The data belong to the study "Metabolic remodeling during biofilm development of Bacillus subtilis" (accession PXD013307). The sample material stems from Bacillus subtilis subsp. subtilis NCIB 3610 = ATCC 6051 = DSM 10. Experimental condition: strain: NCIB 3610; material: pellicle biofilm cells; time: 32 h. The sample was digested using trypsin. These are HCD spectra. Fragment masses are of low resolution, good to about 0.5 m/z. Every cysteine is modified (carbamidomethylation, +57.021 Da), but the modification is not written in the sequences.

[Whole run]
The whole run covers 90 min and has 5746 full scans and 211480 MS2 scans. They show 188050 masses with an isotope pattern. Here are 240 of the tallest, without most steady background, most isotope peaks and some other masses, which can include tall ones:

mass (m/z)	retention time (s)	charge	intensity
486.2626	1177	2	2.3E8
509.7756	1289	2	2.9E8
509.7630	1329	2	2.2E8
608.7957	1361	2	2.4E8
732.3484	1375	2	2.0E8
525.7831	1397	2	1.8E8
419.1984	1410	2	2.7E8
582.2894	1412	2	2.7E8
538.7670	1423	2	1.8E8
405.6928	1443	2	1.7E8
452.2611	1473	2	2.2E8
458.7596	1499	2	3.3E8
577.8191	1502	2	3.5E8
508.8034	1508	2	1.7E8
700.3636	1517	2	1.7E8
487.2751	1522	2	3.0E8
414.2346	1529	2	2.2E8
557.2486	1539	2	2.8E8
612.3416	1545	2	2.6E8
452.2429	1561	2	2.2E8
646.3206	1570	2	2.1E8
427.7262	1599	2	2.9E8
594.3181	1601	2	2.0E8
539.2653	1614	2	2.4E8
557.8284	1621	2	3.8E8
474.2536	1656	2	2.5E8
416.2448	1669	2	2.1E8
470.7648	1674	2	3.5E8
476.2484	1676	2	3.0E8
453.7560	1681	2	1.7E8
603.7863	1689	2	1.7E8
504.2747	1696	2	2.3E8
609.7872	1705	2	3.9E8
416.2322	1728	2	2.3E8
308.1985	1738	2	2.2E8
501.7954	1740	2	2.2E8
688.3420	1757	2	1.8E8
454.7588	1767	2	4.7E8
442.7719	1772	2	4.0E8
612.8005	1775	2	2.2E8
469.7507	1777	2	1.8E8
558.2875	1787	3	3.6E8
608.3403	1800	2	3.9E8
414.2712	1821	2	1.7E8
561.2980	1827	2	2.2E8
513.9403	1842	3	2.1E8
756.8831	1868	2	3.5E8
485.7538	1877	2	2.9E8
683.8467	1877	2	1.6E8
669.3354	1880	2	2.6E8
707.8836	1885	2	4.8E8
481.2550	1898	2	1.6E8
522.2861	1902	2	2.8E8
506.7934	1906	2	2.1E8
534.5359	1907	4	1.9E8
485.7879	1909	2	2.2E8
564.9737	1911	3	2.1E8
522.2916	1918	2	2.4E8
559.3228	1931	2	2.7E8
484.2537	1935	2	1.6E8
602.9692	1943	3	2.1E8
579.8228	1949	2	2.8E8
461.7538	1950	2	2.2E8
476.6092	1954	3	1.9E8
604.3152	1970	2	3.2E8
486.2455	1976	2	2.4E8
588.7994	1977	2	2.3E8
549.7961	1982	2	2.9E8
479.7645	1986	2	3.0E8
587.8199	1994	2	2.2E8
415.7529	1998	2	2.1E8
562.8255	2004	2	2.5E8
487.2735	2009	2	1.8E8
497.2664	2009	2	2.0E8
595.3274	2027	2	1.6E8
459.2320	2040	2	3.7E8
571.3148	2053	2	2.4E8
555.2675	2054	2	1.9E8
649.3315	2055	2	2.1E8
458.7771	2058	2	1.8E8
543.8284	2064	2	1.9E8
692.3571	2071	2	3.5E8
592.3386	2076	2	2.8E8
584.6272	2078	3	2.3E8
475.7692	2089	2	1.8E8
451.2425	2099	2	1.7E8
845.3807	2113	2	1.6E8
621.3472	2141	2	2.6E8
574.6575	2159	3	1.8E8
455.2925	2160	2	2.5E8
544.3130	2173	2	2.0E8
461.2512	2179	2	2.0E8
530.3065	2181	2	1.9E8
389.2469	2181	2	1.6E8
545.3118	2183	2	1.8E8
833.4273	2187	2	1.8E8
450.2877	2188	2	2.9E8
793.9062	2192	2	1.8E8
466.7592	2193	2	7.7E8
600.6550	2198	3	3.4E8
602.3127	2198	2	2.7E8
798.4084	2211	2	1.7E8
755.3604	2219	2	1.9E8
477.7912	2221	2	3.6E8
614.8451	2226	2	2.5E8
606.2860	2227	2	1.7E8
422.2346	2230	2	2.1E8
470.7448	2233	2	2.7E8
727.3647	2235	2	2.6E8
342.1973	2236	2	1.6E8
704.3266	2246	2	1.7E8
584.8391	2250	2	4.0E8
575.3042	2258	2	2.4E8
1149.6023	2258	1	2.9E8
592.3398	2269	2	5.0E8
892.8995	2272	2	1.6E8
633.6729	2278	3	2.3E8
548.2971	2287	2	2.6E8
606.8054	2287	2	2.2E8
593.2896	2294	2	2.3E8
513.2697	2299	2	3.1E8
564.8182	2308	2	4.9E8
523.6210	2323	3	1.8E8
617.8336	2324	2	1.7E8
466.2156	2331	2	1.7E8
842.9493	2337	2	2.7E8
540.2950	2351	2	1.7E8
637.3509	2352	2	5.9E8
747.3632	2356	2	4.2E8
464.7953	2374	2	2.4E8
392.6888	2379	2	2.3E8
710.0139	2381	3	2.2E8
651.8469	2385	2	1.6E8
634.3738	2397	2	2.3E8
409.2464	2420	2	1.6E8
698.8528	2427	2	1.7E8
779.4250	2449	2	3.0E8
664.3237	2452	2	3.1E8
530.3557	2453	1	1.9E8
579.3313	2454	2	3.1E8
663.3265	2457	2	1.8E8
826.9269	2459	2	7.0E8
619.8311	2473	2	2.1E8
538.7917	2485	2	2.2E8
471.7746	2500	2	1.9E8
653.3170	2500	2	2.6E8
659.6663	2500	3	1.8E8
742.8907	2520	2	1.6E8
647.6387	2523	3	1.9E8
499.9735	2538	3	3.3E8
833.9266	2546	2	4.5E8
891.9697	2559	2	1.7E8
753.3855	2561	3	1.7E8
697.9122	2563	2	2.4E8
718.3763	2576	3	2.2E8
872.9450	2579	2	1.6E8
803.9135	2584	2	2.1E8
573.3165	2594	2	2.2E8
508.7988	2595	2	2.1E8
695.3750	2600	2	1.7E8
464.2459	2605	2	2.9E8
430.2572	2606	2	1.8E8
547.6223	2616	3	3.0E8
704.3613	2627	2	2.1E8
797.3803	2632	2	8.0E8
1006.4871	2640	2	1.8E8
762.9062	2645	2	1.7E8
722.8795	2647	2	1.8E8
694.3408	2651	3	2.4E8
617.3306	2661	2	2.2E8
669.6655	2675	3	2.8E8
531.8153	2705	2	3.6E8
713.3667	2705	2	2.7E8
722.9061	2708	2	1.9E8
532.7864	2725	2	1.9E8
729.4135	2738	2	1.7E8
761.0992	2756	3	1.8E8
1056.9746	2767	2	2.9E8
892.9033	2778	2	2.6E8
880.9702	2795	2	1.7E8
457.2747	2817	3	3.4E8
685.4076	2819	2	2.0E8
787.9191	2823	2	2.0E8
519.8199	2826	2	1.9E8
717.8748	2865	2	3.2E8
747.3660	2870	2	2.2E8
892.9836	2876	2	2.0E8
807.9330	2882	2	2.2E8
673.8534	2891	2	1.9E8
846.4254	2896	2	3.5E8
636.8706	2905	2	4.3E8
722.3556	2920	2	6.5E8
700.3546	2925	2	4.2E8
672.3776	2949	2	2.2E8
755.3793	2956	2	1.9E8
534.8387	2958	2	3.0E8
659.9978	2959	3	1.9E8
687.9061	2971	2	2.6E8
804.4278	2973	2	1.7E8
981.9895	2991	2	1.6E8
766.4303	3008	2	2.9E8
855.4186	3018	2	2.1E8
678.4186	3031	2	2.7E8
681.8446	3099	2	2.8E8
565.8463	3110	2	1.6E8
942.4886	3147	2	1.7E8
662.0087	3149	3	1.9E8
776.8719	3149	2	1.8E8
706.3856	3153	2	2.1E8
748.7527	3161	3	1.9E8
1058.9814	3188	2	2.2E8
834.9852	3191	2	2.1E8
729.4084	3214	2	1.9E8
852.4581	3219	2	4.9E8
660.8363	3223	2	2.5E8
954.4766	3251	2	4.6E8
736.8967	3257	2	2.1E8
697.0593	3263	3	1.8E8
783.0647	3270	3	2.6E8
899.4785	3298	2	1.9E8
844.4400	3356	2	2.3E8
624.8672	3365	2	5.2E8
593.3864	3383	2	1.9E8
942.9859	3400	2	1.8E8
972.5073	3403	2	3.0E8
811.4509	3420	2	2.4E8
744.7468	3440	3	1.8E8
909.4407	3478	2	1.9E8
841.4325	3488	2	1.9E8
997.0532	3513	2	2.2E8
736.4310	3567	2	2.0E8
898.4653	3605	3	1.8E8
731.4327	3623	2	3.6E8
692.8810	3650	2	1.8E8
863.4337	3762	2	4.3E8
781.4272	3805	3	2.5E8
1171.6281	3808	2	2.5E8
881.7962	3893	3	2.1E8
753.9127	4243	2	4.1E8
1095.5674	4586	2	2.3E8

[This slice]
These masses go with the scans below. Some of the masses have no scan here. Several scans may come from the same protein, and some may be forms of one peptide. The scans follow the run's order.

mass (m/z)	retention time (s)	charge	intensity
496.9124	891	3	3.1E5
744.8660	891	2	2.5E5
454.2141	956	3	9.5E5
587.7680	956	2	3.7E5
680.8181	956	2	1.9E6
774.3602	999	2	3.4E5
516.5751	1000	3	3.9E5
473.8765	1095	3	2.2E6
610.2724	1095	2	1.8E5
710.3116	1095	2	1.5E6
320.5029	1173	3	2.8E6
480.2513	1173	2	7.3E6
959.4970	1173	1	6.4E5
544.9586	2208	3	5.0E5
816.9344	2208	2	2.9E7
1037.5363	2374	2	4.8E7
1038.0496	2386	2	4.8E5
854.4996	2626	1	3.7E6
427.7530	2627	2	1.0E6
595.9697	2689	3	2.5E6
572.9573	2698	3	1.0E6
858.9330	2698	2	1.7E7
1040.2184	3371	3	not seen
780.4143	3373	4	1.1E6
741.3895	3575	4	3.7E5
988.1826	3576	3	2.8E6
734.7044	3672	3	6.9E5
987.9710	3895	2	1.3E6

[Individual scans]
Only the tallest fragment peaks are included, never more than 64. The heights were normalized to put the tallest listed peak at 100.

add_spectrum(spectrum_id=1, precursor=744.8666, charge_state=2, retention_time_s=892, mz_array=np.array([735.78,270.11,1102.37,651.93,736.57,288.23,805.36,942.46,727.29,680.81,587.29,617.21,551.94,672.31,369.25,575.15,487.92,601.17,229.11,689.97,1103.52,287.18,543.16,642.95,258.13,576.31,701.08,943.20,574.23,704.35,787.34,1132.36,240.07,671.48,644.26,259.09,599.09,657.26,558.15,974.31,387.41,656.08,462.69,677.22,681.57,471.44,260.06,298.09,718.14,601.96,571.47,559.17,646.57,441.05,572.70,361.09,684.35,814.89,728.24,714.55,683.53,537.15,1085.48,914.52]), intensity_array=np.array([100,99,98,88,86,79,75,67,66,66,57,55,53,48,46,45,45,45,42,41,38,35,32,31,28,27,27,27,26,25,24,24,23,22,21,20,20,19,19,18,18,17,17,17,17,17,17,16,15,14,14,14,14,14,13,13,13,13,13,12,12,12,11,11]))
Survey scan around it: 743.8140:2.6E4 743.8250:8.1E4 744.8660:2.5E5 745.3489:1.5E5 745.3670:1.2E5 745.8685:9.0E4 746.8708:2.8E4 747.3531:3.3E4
Assigned peaks: 575.15 = y5, 704.35 = y6, 805.36 = y7, 942.46 = y8, 1102.37 = y9, 551.94 = y9++, 601.17 = y10++, 651.93 = y11++, 288.23 = b3, 684.35 = b6, 914.52 = b8, 558.15 = y5-NH3, 787.34 = y7-H2O, 1085.48 = y9-NH3, 270.11 = b3-H2O, 369.25 = b4-H2O, 735.78 = prec-H2O++, 1103.52 = y9 M+1
Possible peptides:
1. SVTVCHTESGQRK (0.99)
Source protein: Ferredoxin--NADP reductase 1 (ycgT, O31475)

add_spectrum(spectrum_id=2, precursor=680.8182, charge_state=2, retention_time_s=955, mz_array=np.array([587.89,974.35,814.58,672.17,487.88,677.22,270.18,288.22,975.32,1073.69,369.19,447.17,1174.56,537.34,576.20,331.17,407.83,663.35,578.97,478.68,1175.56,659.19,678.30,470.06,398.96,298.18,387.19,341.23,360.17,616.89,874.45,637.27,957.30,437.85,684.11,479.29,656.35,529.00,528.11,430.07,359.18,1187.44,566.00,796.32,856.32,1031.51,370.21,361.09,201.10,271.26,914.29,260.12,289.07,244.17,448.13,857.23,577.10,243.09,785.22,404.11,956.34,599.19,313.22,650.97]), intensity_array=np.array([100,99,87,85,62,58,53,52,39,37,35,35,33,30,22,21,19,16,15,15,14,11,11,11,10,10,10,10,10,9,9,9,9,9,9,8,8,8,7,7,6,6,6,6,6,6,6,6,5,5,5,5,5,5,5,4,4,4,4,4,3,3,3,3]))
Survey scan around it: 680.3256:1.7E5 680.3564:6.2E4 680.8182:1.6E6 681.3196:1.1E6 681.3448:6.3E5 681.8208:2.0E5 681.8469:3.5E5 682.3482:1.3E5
Relative to scan 1, this peptide measures about 128.10 Da lighter. Recurring here: scan 1's b3, b6 and b8. Shifted by that mass: scan 1's y5 to 447.17 (y4 here), y6 to 576.20 (y5 here), y7 to 677.22 (y6 here), y8 to 814.58 (y7 here), y9 to 974.35 (y8 here).
Assigned peaks: 360.17 = y3, 447.17 = y4, 576.20 = y5, 677.22 = y6, 814.58 = y7, 407.83 = y7++, 974.35 = y8, 487.88 = y8++, 1073.69 = y9, 537.34 = y9++, 1174.56 = y10, 587.89 = y10++, 637.27 = y11++, 288.22 = b3, 387.19 = b4, 684.11 = b6, 785.22 = b7, 914.29 = b8, 430.07 = y4-NH3, 659.19 = y6-H2O, 796.32 = y7-H2O, 398.96 = y7-H2O++, 956.34 = y8-H2O, 957.30 = y8-NH3, 478.68 = y8-H2O++, 578.97 = y10-H2O++, 270.18 = b3-H2O, 369.19 = b4-H2O, 260.12 = a3, 359.18 = a4, 656.35 = a6, 672.17 = prec-H2O++, 370.21 = b4-H2O M+1, 448.13 = y4 M+1, 577.10 = y5 M+1, 678.30 = y6 M+1, 975.32 = y8 M+1, 1175.56 = y10 M+1
Possible peptides:
1. SVTVCHTESGQR (0.99)
Source protein: Ferredoxin--NADP reductase 1 (ycgT, O31475)

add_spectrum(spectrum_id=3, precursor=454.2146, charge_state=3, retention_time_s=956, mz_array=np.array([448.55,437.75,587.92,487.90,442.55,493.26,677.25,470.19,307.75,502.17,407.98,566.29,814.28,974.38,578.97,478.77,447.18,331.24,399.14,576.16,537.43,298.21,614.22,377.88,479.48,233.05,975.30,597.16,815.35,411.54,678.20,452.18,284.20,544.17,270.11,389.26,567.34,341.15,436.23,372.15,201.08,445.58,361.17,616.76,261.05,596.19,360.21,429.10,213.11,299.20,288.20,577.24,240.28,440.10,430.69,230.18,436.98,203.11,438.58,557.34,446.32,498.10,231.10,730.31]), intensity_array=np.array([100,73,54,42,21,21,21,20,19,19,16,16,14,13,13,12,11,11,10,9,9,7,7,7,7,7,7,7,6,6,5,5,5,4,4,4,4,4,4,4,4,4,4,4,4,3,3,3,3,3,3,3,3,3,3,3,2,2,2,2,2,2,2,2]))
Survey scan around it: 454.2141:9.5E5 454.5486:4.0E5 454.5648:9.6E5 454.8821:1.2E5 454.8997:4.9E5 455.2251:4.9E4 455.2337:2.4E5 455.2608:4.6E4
The same neutral mass as scan 2, in a different charge state and at about the same time. Shared peaks include scan 2's y5, y6, y7, y7++, y8, y8++, y9++ and y10++.
Assigned peaks: 360.21 = y3, 447.18 = y4, 576.16 = y5, 677.25 = y6, 814.28 = y7, 407.98 = y7++, 974.38 = y8, 487.90 = y8++, 537.43 = y9++, 587.92 = y10++, 288.20 = b3, 478.77 = y8-H2O++, 270.11 = b3-H2O, 399.14 = y7-NH3++ or y7-H2O++, 577.24 = y5 M+1, 678.20 = y6 M+1, 815.35 = y7 M+1, 975.30 = y8 M+1
Possible peptides:
1. SVTVCHTESGQR (0.99)
Source protein: Ferredoxin--NADP reductase 1 (ycgT, O31475)

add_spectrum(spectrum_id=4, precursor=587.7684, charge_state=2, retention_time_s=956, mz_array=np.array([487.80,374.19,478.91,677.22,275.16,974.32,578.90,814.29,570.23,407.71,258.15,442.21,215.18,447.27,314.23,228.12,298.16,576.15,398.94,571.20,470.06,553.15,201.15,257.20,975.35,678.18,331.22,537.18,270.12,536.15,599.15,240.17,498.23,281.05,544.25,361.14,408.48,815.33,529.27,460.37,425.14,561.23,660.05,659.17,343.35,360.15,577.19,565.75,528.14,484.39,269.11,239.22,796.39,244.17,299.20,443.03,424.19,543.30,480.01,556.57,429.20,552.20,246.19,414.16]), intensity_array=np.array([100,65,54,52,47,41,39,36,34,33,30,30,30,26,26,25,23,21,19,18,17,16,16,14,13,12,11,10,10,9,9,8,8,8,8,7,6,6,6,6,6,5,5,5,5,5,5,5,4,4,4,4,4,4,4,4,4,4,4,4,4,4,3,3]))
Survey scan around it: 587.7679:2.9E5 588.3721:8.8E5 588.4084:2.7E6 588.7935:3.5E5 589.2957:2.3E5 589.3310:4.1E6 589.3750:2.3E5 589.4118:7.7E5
Against scan 2, the neutral mass is about 186.10 Da lighter. The two peak together, so the shorter may have broken off the longer in the ion source. Recurring here: that scan's y4, y5, y6, y7, y7++, y8, y8++ and y9++. Shifted by that mass: that scan's b4 to 201.15 (b2 here), b6 to 498.23 (b4 here), b7 to 599.15 (b5 here).
Assigned peaks: 360.15 = y3, 447.27 = y4, 576.15 = y5, 677.22 = y6, 814.29 = y7, 407.71 = y7++, 974.32 = y8, 487.80 = y8++, 537.18 = y9++, 201.15 = b2, 361.14 = b3, 498.23 = b4, 599.15 = b5, 429.20 = y4-H2O, 659.17 = y6-H2O, 796.39 = y7-H2O, 470.06 = a4, 578.90 = prec-H2O++, 577.19 = y5 M+1, 678.18 = y6 M+1, 975.35 = y8 M+1
Possible peptides:
1. TVCHTESGQR (0.99)
Source protein: Ferredoxin--NADP reductase 1 (ycgT, O31475)

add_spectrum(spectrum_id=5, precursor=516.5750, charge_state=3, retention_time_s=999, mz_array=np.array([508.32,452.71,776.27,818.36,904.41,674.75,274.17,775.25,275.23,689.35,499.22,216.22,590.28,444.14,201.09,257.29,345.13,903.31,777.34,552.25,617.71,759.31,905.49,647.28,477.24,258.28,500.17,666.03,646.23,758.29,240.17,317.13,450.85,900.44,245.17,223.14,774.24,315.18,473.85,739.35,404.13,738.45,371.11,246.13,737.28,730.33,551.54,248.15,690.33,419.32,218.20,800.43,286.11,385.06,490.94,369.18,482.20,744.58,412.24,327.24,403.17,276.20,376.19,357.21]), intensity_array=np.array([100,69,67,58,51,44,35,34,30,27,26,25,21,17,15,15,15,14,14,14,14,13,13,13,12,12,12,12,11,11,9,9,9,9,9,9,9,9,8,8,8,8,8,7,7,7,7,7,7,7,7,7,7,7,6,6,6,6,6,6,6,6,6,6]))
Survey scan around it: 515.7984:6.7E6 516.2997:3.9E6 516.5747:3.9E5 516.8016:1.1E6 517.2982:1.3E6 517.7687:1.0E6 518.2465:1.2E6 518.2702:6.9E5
Assigned peaks: 412.24 = y3, 737.28 = y6, 369.18 = y6++, 900.44 = y7, 450.85 = y7++, 552.25 = y9++, 617.71 = y10++, 674.75 = y11++, 201.09 = b2, 315.18 = b3, 257.29 = y2-H2O, 499.22 = b5-H2O, 500.17 = b5-H2O M+1
Possible peptides:
1. AENMAMYSTHHKK (0.99)
Source protein: Ferredoxin--NADP reductase 1 (ycgT, O31475)

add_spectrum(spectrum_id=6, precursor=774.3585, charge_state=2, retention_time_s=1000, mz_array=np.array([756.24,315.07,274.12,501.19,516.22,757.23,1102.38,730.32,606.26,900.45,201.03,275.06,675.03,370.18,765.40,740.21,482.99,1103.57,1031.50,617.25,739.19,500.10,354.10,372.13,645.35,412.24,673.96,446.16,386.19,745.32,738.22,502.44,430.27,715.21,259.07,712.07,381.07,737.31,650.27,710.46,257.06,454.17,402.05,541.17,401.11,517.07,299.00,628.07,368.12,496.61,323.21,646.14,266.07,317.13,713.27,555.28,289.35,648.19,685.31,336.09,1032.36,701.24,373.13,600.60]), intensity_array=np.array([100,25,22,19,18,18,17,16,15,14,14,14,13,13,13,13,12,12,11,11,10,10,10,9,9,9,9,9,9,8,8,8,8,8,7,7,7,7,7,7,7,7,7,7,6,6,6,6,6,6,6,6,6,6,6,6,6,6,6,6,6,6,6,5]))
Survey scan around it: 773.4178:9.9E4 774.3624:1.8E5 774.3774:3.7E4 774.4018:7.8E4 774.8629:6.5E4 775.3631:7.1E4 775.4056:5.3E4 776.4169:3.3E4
Same neutral mass as scan 5, at another charge and at about the same time. The peaks in common include that scan's b2, b3, y3, y6, y7 and y10++.
Assigned peaks: 412.24 = y3, 650.27 = y5, 737.31 = y6, 900.45 = y7, 1031.50 = y8, 516.22 = y8++, 1102.38 = y9, 617.25 = y10++, 201.03 = b2, 315.07 = b3, 446.16 = b4, 648.19 = b6, 257.06 = y2-H2O, 500.10 = b5-NH3, 765.40 = prec-H2O++, 1032.36 = y8 M+1, 1103.57 = y9 M+1
Possible peptides:
1. AENMAMYSTHHKK (0.99)
Source protein: Ferredoxin--NADP reductase 1 (ycgT, O31475)

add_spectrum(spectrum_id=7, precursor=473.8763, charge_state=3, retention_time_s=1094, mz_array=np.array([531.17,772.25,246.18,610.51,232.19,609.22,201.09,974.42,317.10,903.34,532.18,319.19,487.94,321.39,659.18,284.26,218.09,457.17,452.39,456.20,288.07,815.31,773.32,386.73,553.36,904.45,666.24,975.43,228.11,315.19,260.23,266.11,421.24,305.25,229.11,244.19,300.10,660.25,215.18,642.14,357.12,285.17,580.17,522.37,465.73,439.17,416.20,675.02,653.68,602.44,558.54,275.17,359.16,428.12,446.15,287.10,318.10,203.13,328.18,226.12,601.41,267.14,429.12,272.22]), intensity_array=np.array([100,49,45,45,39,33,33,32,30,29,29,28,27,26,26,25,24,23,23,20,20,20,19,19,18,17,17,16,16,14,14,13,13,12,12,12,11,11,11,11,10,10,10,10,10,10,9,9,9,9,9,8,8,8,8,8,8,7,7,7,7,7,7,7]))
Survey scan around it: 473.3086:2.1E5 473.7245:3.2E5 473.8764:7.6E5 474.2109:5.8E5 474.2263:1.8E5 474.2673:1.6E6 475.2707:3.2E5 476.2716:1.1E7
Relative to scan 6, the neutral mass is about 128.10 Da lighter. The peaks in common include that scan's b2 and b4. Shifted by that mass: scan 6's y3 to 284.26 (y2 here), y5 to 522.37 (y4 here), y6 to 609.22 (y5 here), y7 to 772.25 (y6 here), y8 to 903.34 (y7 here).
Assigned peaks: 284.26 = y2, 421.24 = y3, 522.37 = y4, 609.22 = y5, 305.25 = y5++, 772.25 = y6, 386.73 = y6++, 903.34 = y7, 452.39 = y7++, 974.42 = y8, 487.94 = y8++, 553.36 = y9++, 610.51 = y10++, 675.02 = y11++, 201.09 = b2, 446.15 = b4, 266.11 = y2-H2O, 601.41 = y10-H2O++, 428.12 = b4-H2O, 287.10 = a3, 773.32 = y6 M+1, 904.45 = y7 M+1, 975.43 = y8 M+1
Possible peptides:
1. AENMAMYSTHHK (0.99)
Source protein: Ferredoxin--NADP reductase 1 (ycgT, O31475)

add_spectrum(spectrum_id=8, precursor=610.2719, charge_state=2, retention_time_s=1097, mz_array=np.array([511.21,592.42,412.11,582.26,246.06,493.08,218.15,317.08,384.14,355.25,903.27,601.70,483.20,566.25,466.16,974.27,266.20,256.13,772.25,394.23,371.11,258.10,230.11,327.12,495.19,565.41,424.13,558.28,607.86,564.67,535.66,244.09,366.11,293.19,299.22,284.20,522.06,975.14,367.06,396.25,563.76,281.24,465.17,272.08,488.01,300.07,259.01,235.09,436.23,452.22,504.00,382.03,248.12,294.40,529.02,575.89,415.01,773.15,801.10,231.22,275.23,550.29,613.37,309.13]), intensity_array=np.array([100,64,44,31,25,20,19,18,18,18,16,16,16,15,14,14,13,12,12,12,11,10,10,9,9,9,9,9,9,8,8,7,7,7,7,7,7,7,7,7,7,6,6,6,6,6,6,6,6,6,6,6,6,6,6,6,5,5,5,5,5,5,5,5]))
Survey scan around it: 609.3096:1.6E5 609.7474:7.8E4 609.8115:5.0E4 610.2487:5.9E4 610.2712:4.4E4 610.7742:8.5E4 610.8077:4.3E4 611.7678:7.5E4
Relative to scan 7, this peptide measures about 200.08 Da lighter. Recurring here: scan 7's y2, y4, y6, y7, y7++ and y8. Moved by the same mass: scan 7's b4 to 246.06 (b2 here).
Assigned peaks: 284.20 = y2, 522.06 = y4, 772.25 = y6, 903.27 = y7, 452.22 = y7++, 974.27 = y8, 246.06 = b2, 317.08 = b3, 266.20 = y2-H2O, 218.15 = a2, 773.15 = y6 M+1, 975.14 = y8 M+1
Possible peptides:
1. NMAMYSTHHK (0.99)
Source protein: Ferredoxin--NADP reductase 1 (ycgT, O31475)

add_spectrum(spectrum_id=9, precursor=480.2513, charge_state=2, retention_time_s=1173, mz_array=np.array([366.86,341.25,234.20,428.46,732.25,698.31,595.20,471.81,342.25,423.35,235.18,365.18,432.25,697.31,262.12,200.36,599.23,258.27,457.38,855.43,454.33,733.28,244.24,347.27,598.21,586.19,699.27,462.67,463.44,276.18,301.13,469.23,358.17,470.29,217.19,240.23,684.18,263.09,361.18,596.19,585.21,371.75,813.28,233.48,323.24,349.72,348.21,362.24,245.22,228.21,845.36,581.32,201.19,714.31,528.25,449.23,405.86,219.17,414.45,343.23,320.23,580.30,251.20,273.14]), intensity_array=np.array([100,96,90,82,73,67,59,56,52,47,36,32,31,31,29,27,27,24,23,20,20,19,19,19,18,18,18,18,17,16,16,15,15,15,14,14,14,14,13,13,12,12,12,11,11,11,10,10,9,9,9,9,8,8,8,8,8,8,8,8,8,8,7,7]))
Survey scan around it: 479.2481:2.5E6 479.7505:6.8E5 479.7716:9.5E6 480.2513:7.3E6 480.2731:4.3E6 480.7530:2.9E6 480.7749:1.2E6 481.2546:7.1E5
Assigned peaks: 276.18 = y2, 432.25 = y4, 595.20 = y5, 732.25 = y6, 366.86 = y6++, 845.36 = y7, 423.35 = y7++, 228.21 = b2, 365.18 = b3, 528.25 = b4, 585.21 = b5, 684.18 = b6, 813.28 = b7, 714.31 = y6-H2O, 347.27 = b3-H2O, 596.19 = y5 M+1, 733.28 = y6 M+1
Possible peptides:
1. NLHYGVEK (0.99)
Source protein: Ferredoxin--NADP reductase 1 (ycgT, O31475)

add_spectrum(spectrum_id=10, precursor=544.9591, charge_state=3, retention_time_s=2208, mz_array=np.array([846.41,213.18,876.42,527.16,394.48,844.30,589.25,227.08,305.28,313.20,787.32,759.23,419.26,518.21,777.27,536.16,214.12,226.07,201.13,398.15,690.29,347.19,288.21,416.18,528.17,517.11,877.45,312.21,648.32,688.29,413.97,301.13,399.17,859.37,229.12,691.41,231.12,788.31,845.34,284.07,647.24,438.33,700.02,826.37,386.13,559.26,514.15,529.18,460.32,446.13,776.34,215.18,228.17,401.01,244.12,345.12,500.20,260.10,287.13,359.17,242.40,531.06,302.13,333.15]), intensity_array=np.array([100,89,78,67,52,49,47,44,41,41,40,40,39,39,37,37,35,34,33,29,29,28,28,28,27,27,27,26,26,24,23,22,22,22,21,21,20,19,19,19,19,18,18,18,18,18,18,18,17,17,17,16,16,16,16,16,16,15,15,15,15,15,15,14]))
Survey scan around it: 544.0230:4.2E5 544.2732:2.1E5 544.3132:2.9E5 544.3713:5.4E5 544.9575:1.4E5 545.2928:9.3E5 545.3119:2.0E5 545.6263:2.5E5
Assigned peaks: 305.28 = y3, 419.26 = y4, 518.21 = y5, 589.25 = y6, 690.29 = y7, 787.32 = y8, 394.48 = y8++, 844.30 = y9, 227.08 = b2, 559.26 = b6, 846.41 = b9, 287.13 = y3-H2O, 500.20 = y5-H2O, 788.31 = y8 M+1, 845.34 = y9 M+1
Possible peptides:
1. LIAGGFTEGPTAVNSAK (0.99)
Source protein: Ferredoxin--NADP reductase 1 (ycgT, O31475)

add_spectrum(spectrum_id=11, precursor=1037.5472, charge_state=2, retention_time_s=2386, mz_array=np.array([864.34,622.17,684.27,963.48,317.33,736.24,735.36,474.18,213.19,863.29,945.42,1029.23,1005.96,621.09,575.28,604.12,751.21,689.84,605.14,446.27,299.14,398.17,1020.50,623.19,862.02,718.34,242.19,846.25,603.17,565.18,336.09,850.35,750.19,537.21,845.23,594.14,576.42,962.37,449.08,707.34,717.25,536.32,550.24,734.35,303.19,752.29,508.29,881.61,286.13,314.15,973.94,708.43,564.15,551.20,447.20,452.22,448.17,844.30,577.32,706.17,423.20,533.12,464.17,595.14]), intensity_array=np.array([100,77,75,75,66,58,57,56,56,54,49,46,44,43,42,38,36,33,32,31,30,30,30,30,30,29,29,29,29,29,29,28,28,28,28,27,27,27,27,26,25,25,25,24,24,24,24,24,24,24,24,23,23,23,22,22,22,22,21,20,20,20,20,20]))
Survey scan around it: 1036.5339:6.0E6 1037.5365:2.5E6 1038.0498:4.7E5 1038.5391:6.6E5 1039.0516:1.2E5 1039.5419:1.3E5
Assigned peaks: 317.33 = y3, 446.27 = y4, 575.28 = y5, 751.21 = y13++, 213.19 = b2, 314.15 = b3, 242.19 = y2-H2O, 299.14 = y3-H2O, 286.13 = a3
Possible peptides:
1. VLTPYRLEQLNGDEEGIK (0.90)
Source protein: Ferredoxin--NADP reductase 1 (ycgT, O31475)

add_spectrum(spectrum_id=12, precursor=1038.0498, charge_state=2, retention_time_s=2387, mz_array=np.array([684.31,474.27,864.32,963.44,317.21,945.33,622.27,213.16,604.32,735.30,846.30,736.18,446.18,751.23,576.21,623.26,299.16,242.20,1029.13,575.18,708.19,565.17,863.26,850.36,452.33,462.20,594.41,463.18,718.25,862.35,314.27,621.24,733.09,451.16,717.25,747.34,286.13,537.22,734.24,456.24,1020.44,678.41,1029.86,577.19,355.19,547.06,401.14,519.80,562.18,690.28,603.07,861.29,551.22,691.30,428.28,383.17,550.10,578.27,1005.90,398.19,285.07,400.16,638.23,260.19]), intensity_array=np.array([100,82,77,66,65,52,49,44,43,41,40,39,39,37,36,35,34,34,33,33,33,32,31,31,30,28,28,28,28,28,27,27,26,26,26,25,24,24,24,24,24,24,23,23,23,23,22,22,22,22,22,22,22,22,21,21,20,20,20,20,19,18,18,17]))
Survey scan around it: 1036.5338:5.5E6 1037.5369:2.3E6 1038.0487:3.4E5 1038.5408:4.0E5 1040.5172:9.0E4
Assigned peaks: 260.19 = y2, 317.21 = y3, 446.18 = y4, 575.18 = y5, 690.28 = y6, 747.34 = y7, 861.29 = y8, 751.23 = y13++, 213.16 = b2, 314.27 = b3, 242.20 = y2-H2O, 299.16 = y3-H2O, 428.28 = y4-H2O, 286.13 = a3, 383.17 = a4
Possible peptides:
1. VLTPYRLEQLNGDEEGIK with an M+1 precursor (0.98)
Source protein: Ferredoxin--NADP reductase 1 (ycgT, O31475)

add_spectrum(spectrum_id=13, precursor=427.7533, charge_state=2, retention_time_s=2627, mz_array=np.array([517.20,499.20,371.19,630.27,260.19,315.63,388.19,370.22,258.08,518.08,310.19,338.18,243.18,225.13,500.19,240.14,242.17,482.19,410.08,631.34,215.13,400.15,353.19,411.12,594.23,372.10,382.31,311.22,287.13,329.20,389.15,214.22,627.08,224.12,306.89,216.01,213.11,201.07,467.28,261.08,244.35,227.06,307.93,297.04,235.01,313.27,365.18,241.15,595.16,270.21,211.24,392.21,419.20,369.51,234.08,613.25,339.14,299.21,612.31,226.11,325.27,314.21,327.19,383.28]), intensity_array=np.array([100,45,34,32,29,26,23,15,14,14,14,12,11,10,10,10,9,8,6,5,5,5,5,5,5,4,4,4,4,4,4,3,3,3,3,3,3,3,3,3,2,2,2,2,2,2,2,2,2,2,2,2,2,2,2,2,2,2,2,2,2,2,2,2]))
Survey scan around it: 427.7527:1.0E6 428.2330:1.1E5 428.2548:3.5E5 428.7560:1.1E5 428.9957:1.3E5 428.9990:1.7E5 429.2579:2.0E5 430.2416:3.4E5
Assigned peaks: 260.19 = y2, 388.19 = y3, 517.20 = y4, 630.27 = y5, 315.63 = y5++, 225.13 = b2, 338.18 = b3, 467.28 = b4, 242.17 = y2-H2O, 243.18 = y2-NH3, 370.22 = y3-H2O, 371.19 = y3-NH3, 310.19 = a3, 372.10 = y3-NH3 M+1, 389.15 = y3 M+1, 518.08 = y4 M+1, 631.34 = y5 M+1
Possible peptides:
1. (-17.03)-QLIEQLK (0.99)
Source protein: Ferredoxin--NADP reductase 1 (ycgT, O31475)

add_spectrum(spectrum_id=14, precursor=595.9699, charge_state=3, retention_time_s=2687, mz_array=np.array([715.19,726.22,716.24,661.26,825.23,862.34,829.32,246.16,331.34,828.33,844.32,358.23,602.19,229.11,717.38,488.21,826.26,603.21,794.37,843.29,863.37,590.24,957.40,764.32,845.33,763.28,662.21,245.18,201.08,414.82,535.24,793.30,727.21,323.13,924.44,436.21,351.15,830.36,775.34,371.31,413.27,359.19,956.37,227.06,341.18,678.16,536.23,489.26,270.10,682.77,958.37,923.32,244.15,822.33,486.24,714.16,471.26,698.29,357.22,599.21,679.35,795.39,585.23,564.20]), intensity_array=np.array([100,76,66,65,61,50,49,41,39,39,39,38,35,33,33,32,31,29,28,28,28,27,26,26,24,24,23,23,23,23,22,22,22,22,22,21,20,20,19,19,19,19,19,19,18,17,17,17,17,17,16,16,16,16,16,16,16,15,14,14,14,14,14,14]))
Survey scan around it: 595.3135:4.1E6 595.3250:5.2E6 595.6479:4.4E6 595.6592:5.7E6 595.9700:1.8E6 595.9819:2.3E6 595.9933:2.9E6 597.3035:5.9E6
Assigned peaks: no ion series assigned
Possible peptides: unknown

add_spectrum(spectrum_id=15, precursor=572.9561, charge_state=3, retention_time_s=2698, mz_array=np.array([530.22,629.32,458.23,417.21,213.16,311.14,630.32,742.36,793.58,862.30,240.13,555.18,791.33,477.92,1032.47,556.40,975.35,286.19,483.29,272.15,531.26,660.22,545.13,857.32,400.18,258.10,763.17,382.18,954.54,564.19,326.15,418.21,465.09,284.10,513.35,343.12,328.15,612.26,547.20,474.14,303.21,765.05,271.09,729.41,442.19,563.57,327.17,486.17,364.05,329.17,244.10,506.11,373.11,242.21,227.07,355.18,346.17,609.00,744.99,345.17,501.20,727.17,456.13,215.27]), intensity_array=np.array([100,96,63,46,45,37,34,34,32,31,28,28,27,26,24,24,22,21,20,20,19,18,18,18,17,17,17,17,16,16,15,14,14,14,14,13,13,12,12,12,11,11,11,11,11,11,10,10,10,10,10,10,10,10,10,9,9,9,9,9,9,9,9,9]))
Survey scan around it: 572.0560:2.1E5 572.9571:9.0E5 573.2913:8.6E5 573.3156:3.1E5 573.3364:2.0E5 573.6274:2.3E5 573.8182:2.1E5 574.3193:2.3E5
Assigned peaks: 303.21 = y2, 417.21 = y3, 530.22 = y4, 629.32 = y5, 742.36 = y6, 954.54 = y8, 477.92 = y8++, 609.00 = y10++, 258.10 = b2, 400.18 = b4, 501.20 = b5, 975.35 = b9, 612.26 = y5-NH3, 311.14 = b3-H2O, 382.18 = b4-H2O or b7++, 418.21 = y3 M+1, 531.26 = y4 M+1, 630.32 = y5 M+1
Possible peptides:
1. EQAATFDPDIVLNQR (0.99)
Source protein: Ferredoxin--NADP reductase 1 (ycgT, O31475)

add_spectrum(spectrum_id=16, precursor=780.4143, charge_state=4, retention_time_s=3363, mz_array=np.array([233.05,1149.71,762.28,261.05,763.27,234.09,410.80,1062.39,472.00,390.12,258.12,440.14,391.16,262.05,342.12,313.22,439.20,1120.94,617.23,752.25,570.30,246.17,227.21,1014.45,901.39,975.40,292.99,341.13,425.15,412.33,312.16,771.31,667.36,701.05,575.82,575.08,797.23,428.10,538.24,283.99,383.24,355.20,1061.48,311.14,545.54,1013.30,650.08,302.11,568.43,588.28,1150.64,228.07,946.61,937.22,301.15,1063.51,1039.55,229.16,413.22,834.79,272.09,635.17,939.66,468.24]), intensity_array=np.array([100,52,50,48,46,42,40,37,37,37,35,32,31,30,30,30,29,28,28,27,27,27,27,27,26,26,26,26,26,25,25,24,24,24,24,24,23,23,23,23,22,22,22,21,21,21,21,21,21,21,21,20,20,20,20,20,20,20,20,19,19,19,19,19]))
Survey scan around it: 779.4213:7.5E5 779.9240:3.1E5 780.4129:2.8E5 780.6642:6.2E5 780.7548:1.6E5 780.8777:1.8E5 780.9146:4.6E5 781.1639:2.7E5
Assigned peaks: 312.16 = y2, 939.66 = y9, 1149.71 = y11, 946.61 = y17++, 355.20 = b3, 468.24 = b4, 472.00 = b10++, 538.24 = b5-NH3, 1150.64 = y11 M+1
Possible peptides:
1. RVVISGGGDTAVDWANELEPIAASVTVVHR (0.90)
Source protein: Ferredoxin--NADP reductase 1 (ycgT, O31475)

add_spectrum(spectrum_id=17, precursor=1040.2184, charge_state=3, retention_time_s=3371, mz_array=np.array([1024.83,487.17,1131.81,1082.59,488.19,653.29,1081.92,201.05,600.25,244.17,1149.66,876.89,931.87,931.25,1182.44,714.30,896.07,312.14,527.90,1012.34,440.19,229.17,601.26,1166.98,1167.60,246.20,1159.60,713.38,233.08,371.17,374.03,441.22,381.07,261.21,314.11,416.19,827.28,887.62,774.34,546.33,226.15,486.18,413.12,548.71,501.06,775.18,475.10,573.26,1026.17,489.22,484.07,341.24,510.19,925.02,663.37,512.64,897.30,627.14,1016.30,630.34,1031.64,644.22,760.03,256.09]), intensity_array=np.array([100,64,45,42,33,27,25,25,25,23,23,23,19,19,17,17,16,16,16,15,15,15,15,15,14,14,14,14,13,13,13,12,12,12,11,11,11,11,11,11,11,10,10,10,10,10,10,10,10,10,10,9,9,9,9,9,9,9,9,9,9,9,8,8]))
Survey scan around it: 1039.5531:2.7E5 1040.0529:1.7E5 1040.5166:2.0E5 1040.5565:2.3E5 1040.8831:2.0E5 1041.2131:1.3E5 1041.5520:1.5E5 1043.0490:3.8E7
Assigned peaks: 896.07 = y16++, 931.87 = y17++, 1081.92 = y19++, 1131.81 = y20++, 312.14 = b3, 1024.83 = y18++ or y9, 1167.60 = y21++ or b24-H2O++
Possible peptides:
1. VVISGGGDTAVDWANELEPIAASVTVVHRR (0.90)
Source protein: Ferredoxin--NADP reductase 1 (ycgT, O31475)

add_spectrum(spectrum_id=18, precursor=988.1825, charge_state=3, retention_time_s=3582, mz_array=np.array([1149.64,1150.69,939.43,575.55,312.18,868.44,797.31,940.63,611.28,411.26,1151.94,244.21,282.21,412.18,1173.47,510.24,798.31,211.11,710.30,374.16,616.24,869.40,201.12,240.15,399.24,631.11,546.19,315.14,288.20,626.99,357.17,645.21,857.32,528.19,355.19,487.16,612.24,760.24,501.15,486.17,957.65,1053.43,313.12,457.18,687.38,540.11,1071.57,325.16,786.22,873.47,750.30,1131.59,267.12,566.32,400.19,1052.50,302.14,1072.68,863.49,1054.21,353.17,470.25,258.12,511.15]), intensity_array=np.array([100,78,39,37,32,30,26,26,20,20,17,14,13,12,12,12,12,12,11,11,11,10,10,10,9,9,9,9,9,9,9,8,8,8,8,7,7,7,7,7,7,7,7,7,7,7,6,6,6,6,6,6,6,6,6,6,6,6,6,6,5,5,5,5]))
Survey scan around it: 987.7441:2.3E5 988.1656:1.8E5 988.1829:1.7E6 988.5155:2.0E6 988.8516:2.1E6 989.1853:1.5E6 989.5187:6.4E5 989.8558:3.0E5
Assigned peaks: 411.26 = y3, 510.24 = y4, 611.28 = y5, 710.30 = y6, 797.31 = y7, 868.44 = y8, 939.43 = y9, 470.25 = y9++, 1052.50 = y10, 1149.64 = y11, 575.55 = y11++, 399.24 = b4, 857.32 = b10, 1071.57 = b12, 1131.59 = y11-H2O, 312.18 = b3 or y2, 511.15 = y4 M+1, 612.24 = y5 M+1, 798.31 = y7 M+1, 869.40 = y8 M+1, 1150.69 = y11 M+1
Possible peptides:
1. VVISGGGDTAVDWANELEPIAASVTVVHR (0.99)
Source protein: Ferredoxin--NADP reductase 1 (ycgT, O31475)

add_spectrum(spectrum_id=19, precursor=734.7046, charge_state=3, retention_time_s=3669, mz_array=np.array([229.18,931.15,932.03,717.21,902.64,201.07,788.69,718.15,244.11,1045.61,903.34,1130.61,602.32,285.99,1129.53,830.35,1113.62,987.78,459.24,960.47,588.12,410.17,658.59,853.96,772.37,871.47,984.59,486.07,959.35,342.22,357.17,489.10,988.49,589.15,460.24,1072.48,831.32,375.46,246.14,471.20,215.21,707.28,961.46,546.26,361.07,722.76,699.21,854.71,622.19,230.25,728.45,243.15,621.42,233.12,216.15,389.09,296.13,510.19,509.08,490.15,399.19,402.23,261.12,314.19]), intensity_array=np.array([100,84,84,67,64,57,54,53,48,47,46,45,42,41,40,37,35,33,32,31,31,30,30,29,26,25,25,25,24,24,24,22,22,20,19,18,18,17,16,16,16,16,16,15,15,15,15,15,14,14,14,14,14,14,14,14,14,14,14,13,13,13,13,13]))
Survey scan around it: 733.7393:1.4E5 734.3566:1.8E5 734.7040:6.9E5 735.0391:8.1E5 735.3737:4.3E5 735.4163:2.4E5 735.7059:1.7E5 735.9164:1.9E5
Assigned peaks: 246.14 = y2, 402.23 = y3, 459.24 = y4, 588.12 = y5, 717.21 = y6, 830.35 = y7, 959.35 = y8, 1072.48 = y9, 1129.53 = y10, 658.59 = y11++, 722.76 = y12++, 788.69 = y13++, 853.96 = y14++, 902.64 = y15++, 602.32 = y15+++, 931.15 = y16++, 987.78 = y17++, 229.18 = b2, 342.22 = b3, 399.19 = b4, 1130.61 = b10, 622.19 = b11++, 699.21 = y6-H2O, 201.07 = a2, 314.19 = a3 or b6++, 831.32 = y7 M+1
Possible peptides:
1. IDLGPMMEWGLEIEEGRVK (0.99)
Source protein: Ferredoxin--NADP reductase 1 (ycgT, O31475)

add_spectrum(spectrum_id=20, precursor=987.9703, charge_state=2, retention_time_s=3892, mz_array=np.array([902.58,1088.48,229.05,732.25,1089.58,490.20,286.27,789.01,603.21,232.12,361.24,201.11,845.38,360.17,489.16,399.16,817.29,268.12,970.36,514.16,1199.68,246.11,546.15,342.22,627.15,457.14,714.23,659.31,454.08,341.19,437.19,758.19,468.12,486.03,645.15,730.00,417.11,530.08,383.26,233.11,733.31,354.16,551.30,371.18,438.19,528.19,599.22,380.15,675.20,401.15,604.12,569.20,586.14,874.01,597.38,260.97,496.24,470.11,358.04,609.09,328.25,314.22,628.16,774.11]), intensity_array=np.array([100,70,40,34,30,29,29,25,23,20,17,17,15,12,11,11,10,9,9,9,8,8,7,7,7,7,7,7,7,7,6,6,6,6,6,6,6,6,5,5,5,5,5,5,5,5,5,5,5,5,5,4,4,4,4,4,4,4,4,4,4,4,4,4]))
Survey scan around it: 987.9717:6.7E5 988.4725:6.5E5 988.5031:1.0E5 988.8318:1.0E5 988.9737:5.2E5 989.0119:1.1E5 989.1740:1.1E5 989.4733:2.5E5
Against scan 19, the neutral mass is about 227.17 Da lighter. Recurring here: scan 19's b2, b3 and b4. Moved by the same mass: scan 19's y4 to 232.12 (y2 here), y5 to 361.24 (y3 here), y6 to 490.20 (y4 here), y7 to 603.21 (y5 here), y8 to 732.25 (y6 here).
Assigned peaks: 232.12 = y2, 361.24 = y3, 490.20 = y4, 603.21 = y5, 732.25 = y6, 845.38 = y7, 902.58 = y8, 1088.48 = y9, 789.01 = y13++, 817.29 = y14++, 874.01 = y15++, 229.05 = b2, 342.22 = b3, 399.16 = b4, 496.24 = b5, 627.15 = b6, 758.19 = b7, 586.14 = y5-NH3, 714.23 = y6-H2O, 201.11 = a2, 314.22 = a3, 371.18 = a4, 599.22 = a6, 604.12 = y5 M+1, 733.31 = y6 M+1, 1089.58 = y9 M+1
Possible peptides:
1. IDLGPMMEWGLEIEEGR (0.99)
Source protein: Ferredoxin--NADP reductase 1 (ycgT, O31475)

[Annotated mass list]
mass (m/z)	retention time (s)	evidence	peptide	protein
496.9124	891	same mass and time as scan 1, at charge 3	SVTVCHTESGQRK	ycgT
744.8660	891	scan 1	SVTVCHTESGQRK	ycgT
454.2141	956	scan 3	SVTVCHTESGQR	ycgT
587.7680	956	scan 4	TVCHTESGQR	ycgT
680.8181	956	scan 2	SVTVCHTESGQR	ycgT
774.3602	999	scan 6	AENMAMYSTHHKK	ycgT
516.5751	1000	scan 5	AENMAMYSTHHKK	ycgT
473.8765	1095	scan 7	AENMAMYSTHHK	ycgT
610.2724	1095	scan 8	NMAMYSTHHK	ycgT
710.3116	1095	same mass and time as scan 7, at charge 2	AENMAMYSTHHK	ycgT
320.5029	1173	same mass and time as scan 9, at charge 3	NLHYGVEK	ycgT
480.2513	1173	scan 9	NLHYGVEK	ycgT
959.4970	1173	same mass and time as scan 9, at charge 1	NLHYGVEK	ycgT
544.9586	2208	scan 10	LIAGGFTEGPTAVNSAK	ycgT
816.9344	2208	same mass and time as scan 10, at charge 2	LIAGGFTEGPTAVNSAK	ycgT
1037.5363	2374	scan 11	VLTPYRLEQLNGDEEGIK	ycgT
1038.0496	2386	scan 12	VLTPYRLEQLNGDEEGIK with an M+1 precursor	ycgT
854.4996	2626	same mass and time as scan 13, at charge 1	(-17.03)-QLIEQLK	ycgT
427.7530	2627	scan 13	(-17.03)-QLIEQLK	ycgT
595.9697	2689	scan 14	unknown	-
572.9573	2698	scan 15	EQAATFDPDIVLNQR	ycgT
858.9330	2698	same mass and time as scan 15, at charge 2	EQAATFDPDIVLNQR	ycgT
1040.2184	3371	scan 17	VVISGGGDTAVDWANELEPIAASVTVVHRR	ycgT
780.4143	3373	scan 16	RVVISGGGDTAVDWANELEPIAASVTVVHR	ycgT
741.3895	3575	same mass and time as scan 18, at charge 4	VVISGGGDTAVDWANELEPIAASVTVVHR	ycgT
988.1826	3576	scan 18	VVISGGGDTAVDWANELEPIAASVTVVHR	ycgT
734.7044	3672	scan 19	IDLGPMMEWGLEIEEGRVK	ycgT
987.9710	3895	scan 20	IDLGPMMEWGLEIEEGR	ycgT

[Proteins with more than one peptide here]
- Scans 1, 2, 3, 4, 5, 6, 7, 8, 9, 10, 11, 12, 13, 15, 16, 17, 18, 19 and 20: 16 peptides of Ferredoxin--NADP reductase 1 (ycgT, O31475). These scans cover residues 68-89, 142-149, 157-187, 207-237, 252-270, 297-313 and 320-332 of its 336 residues.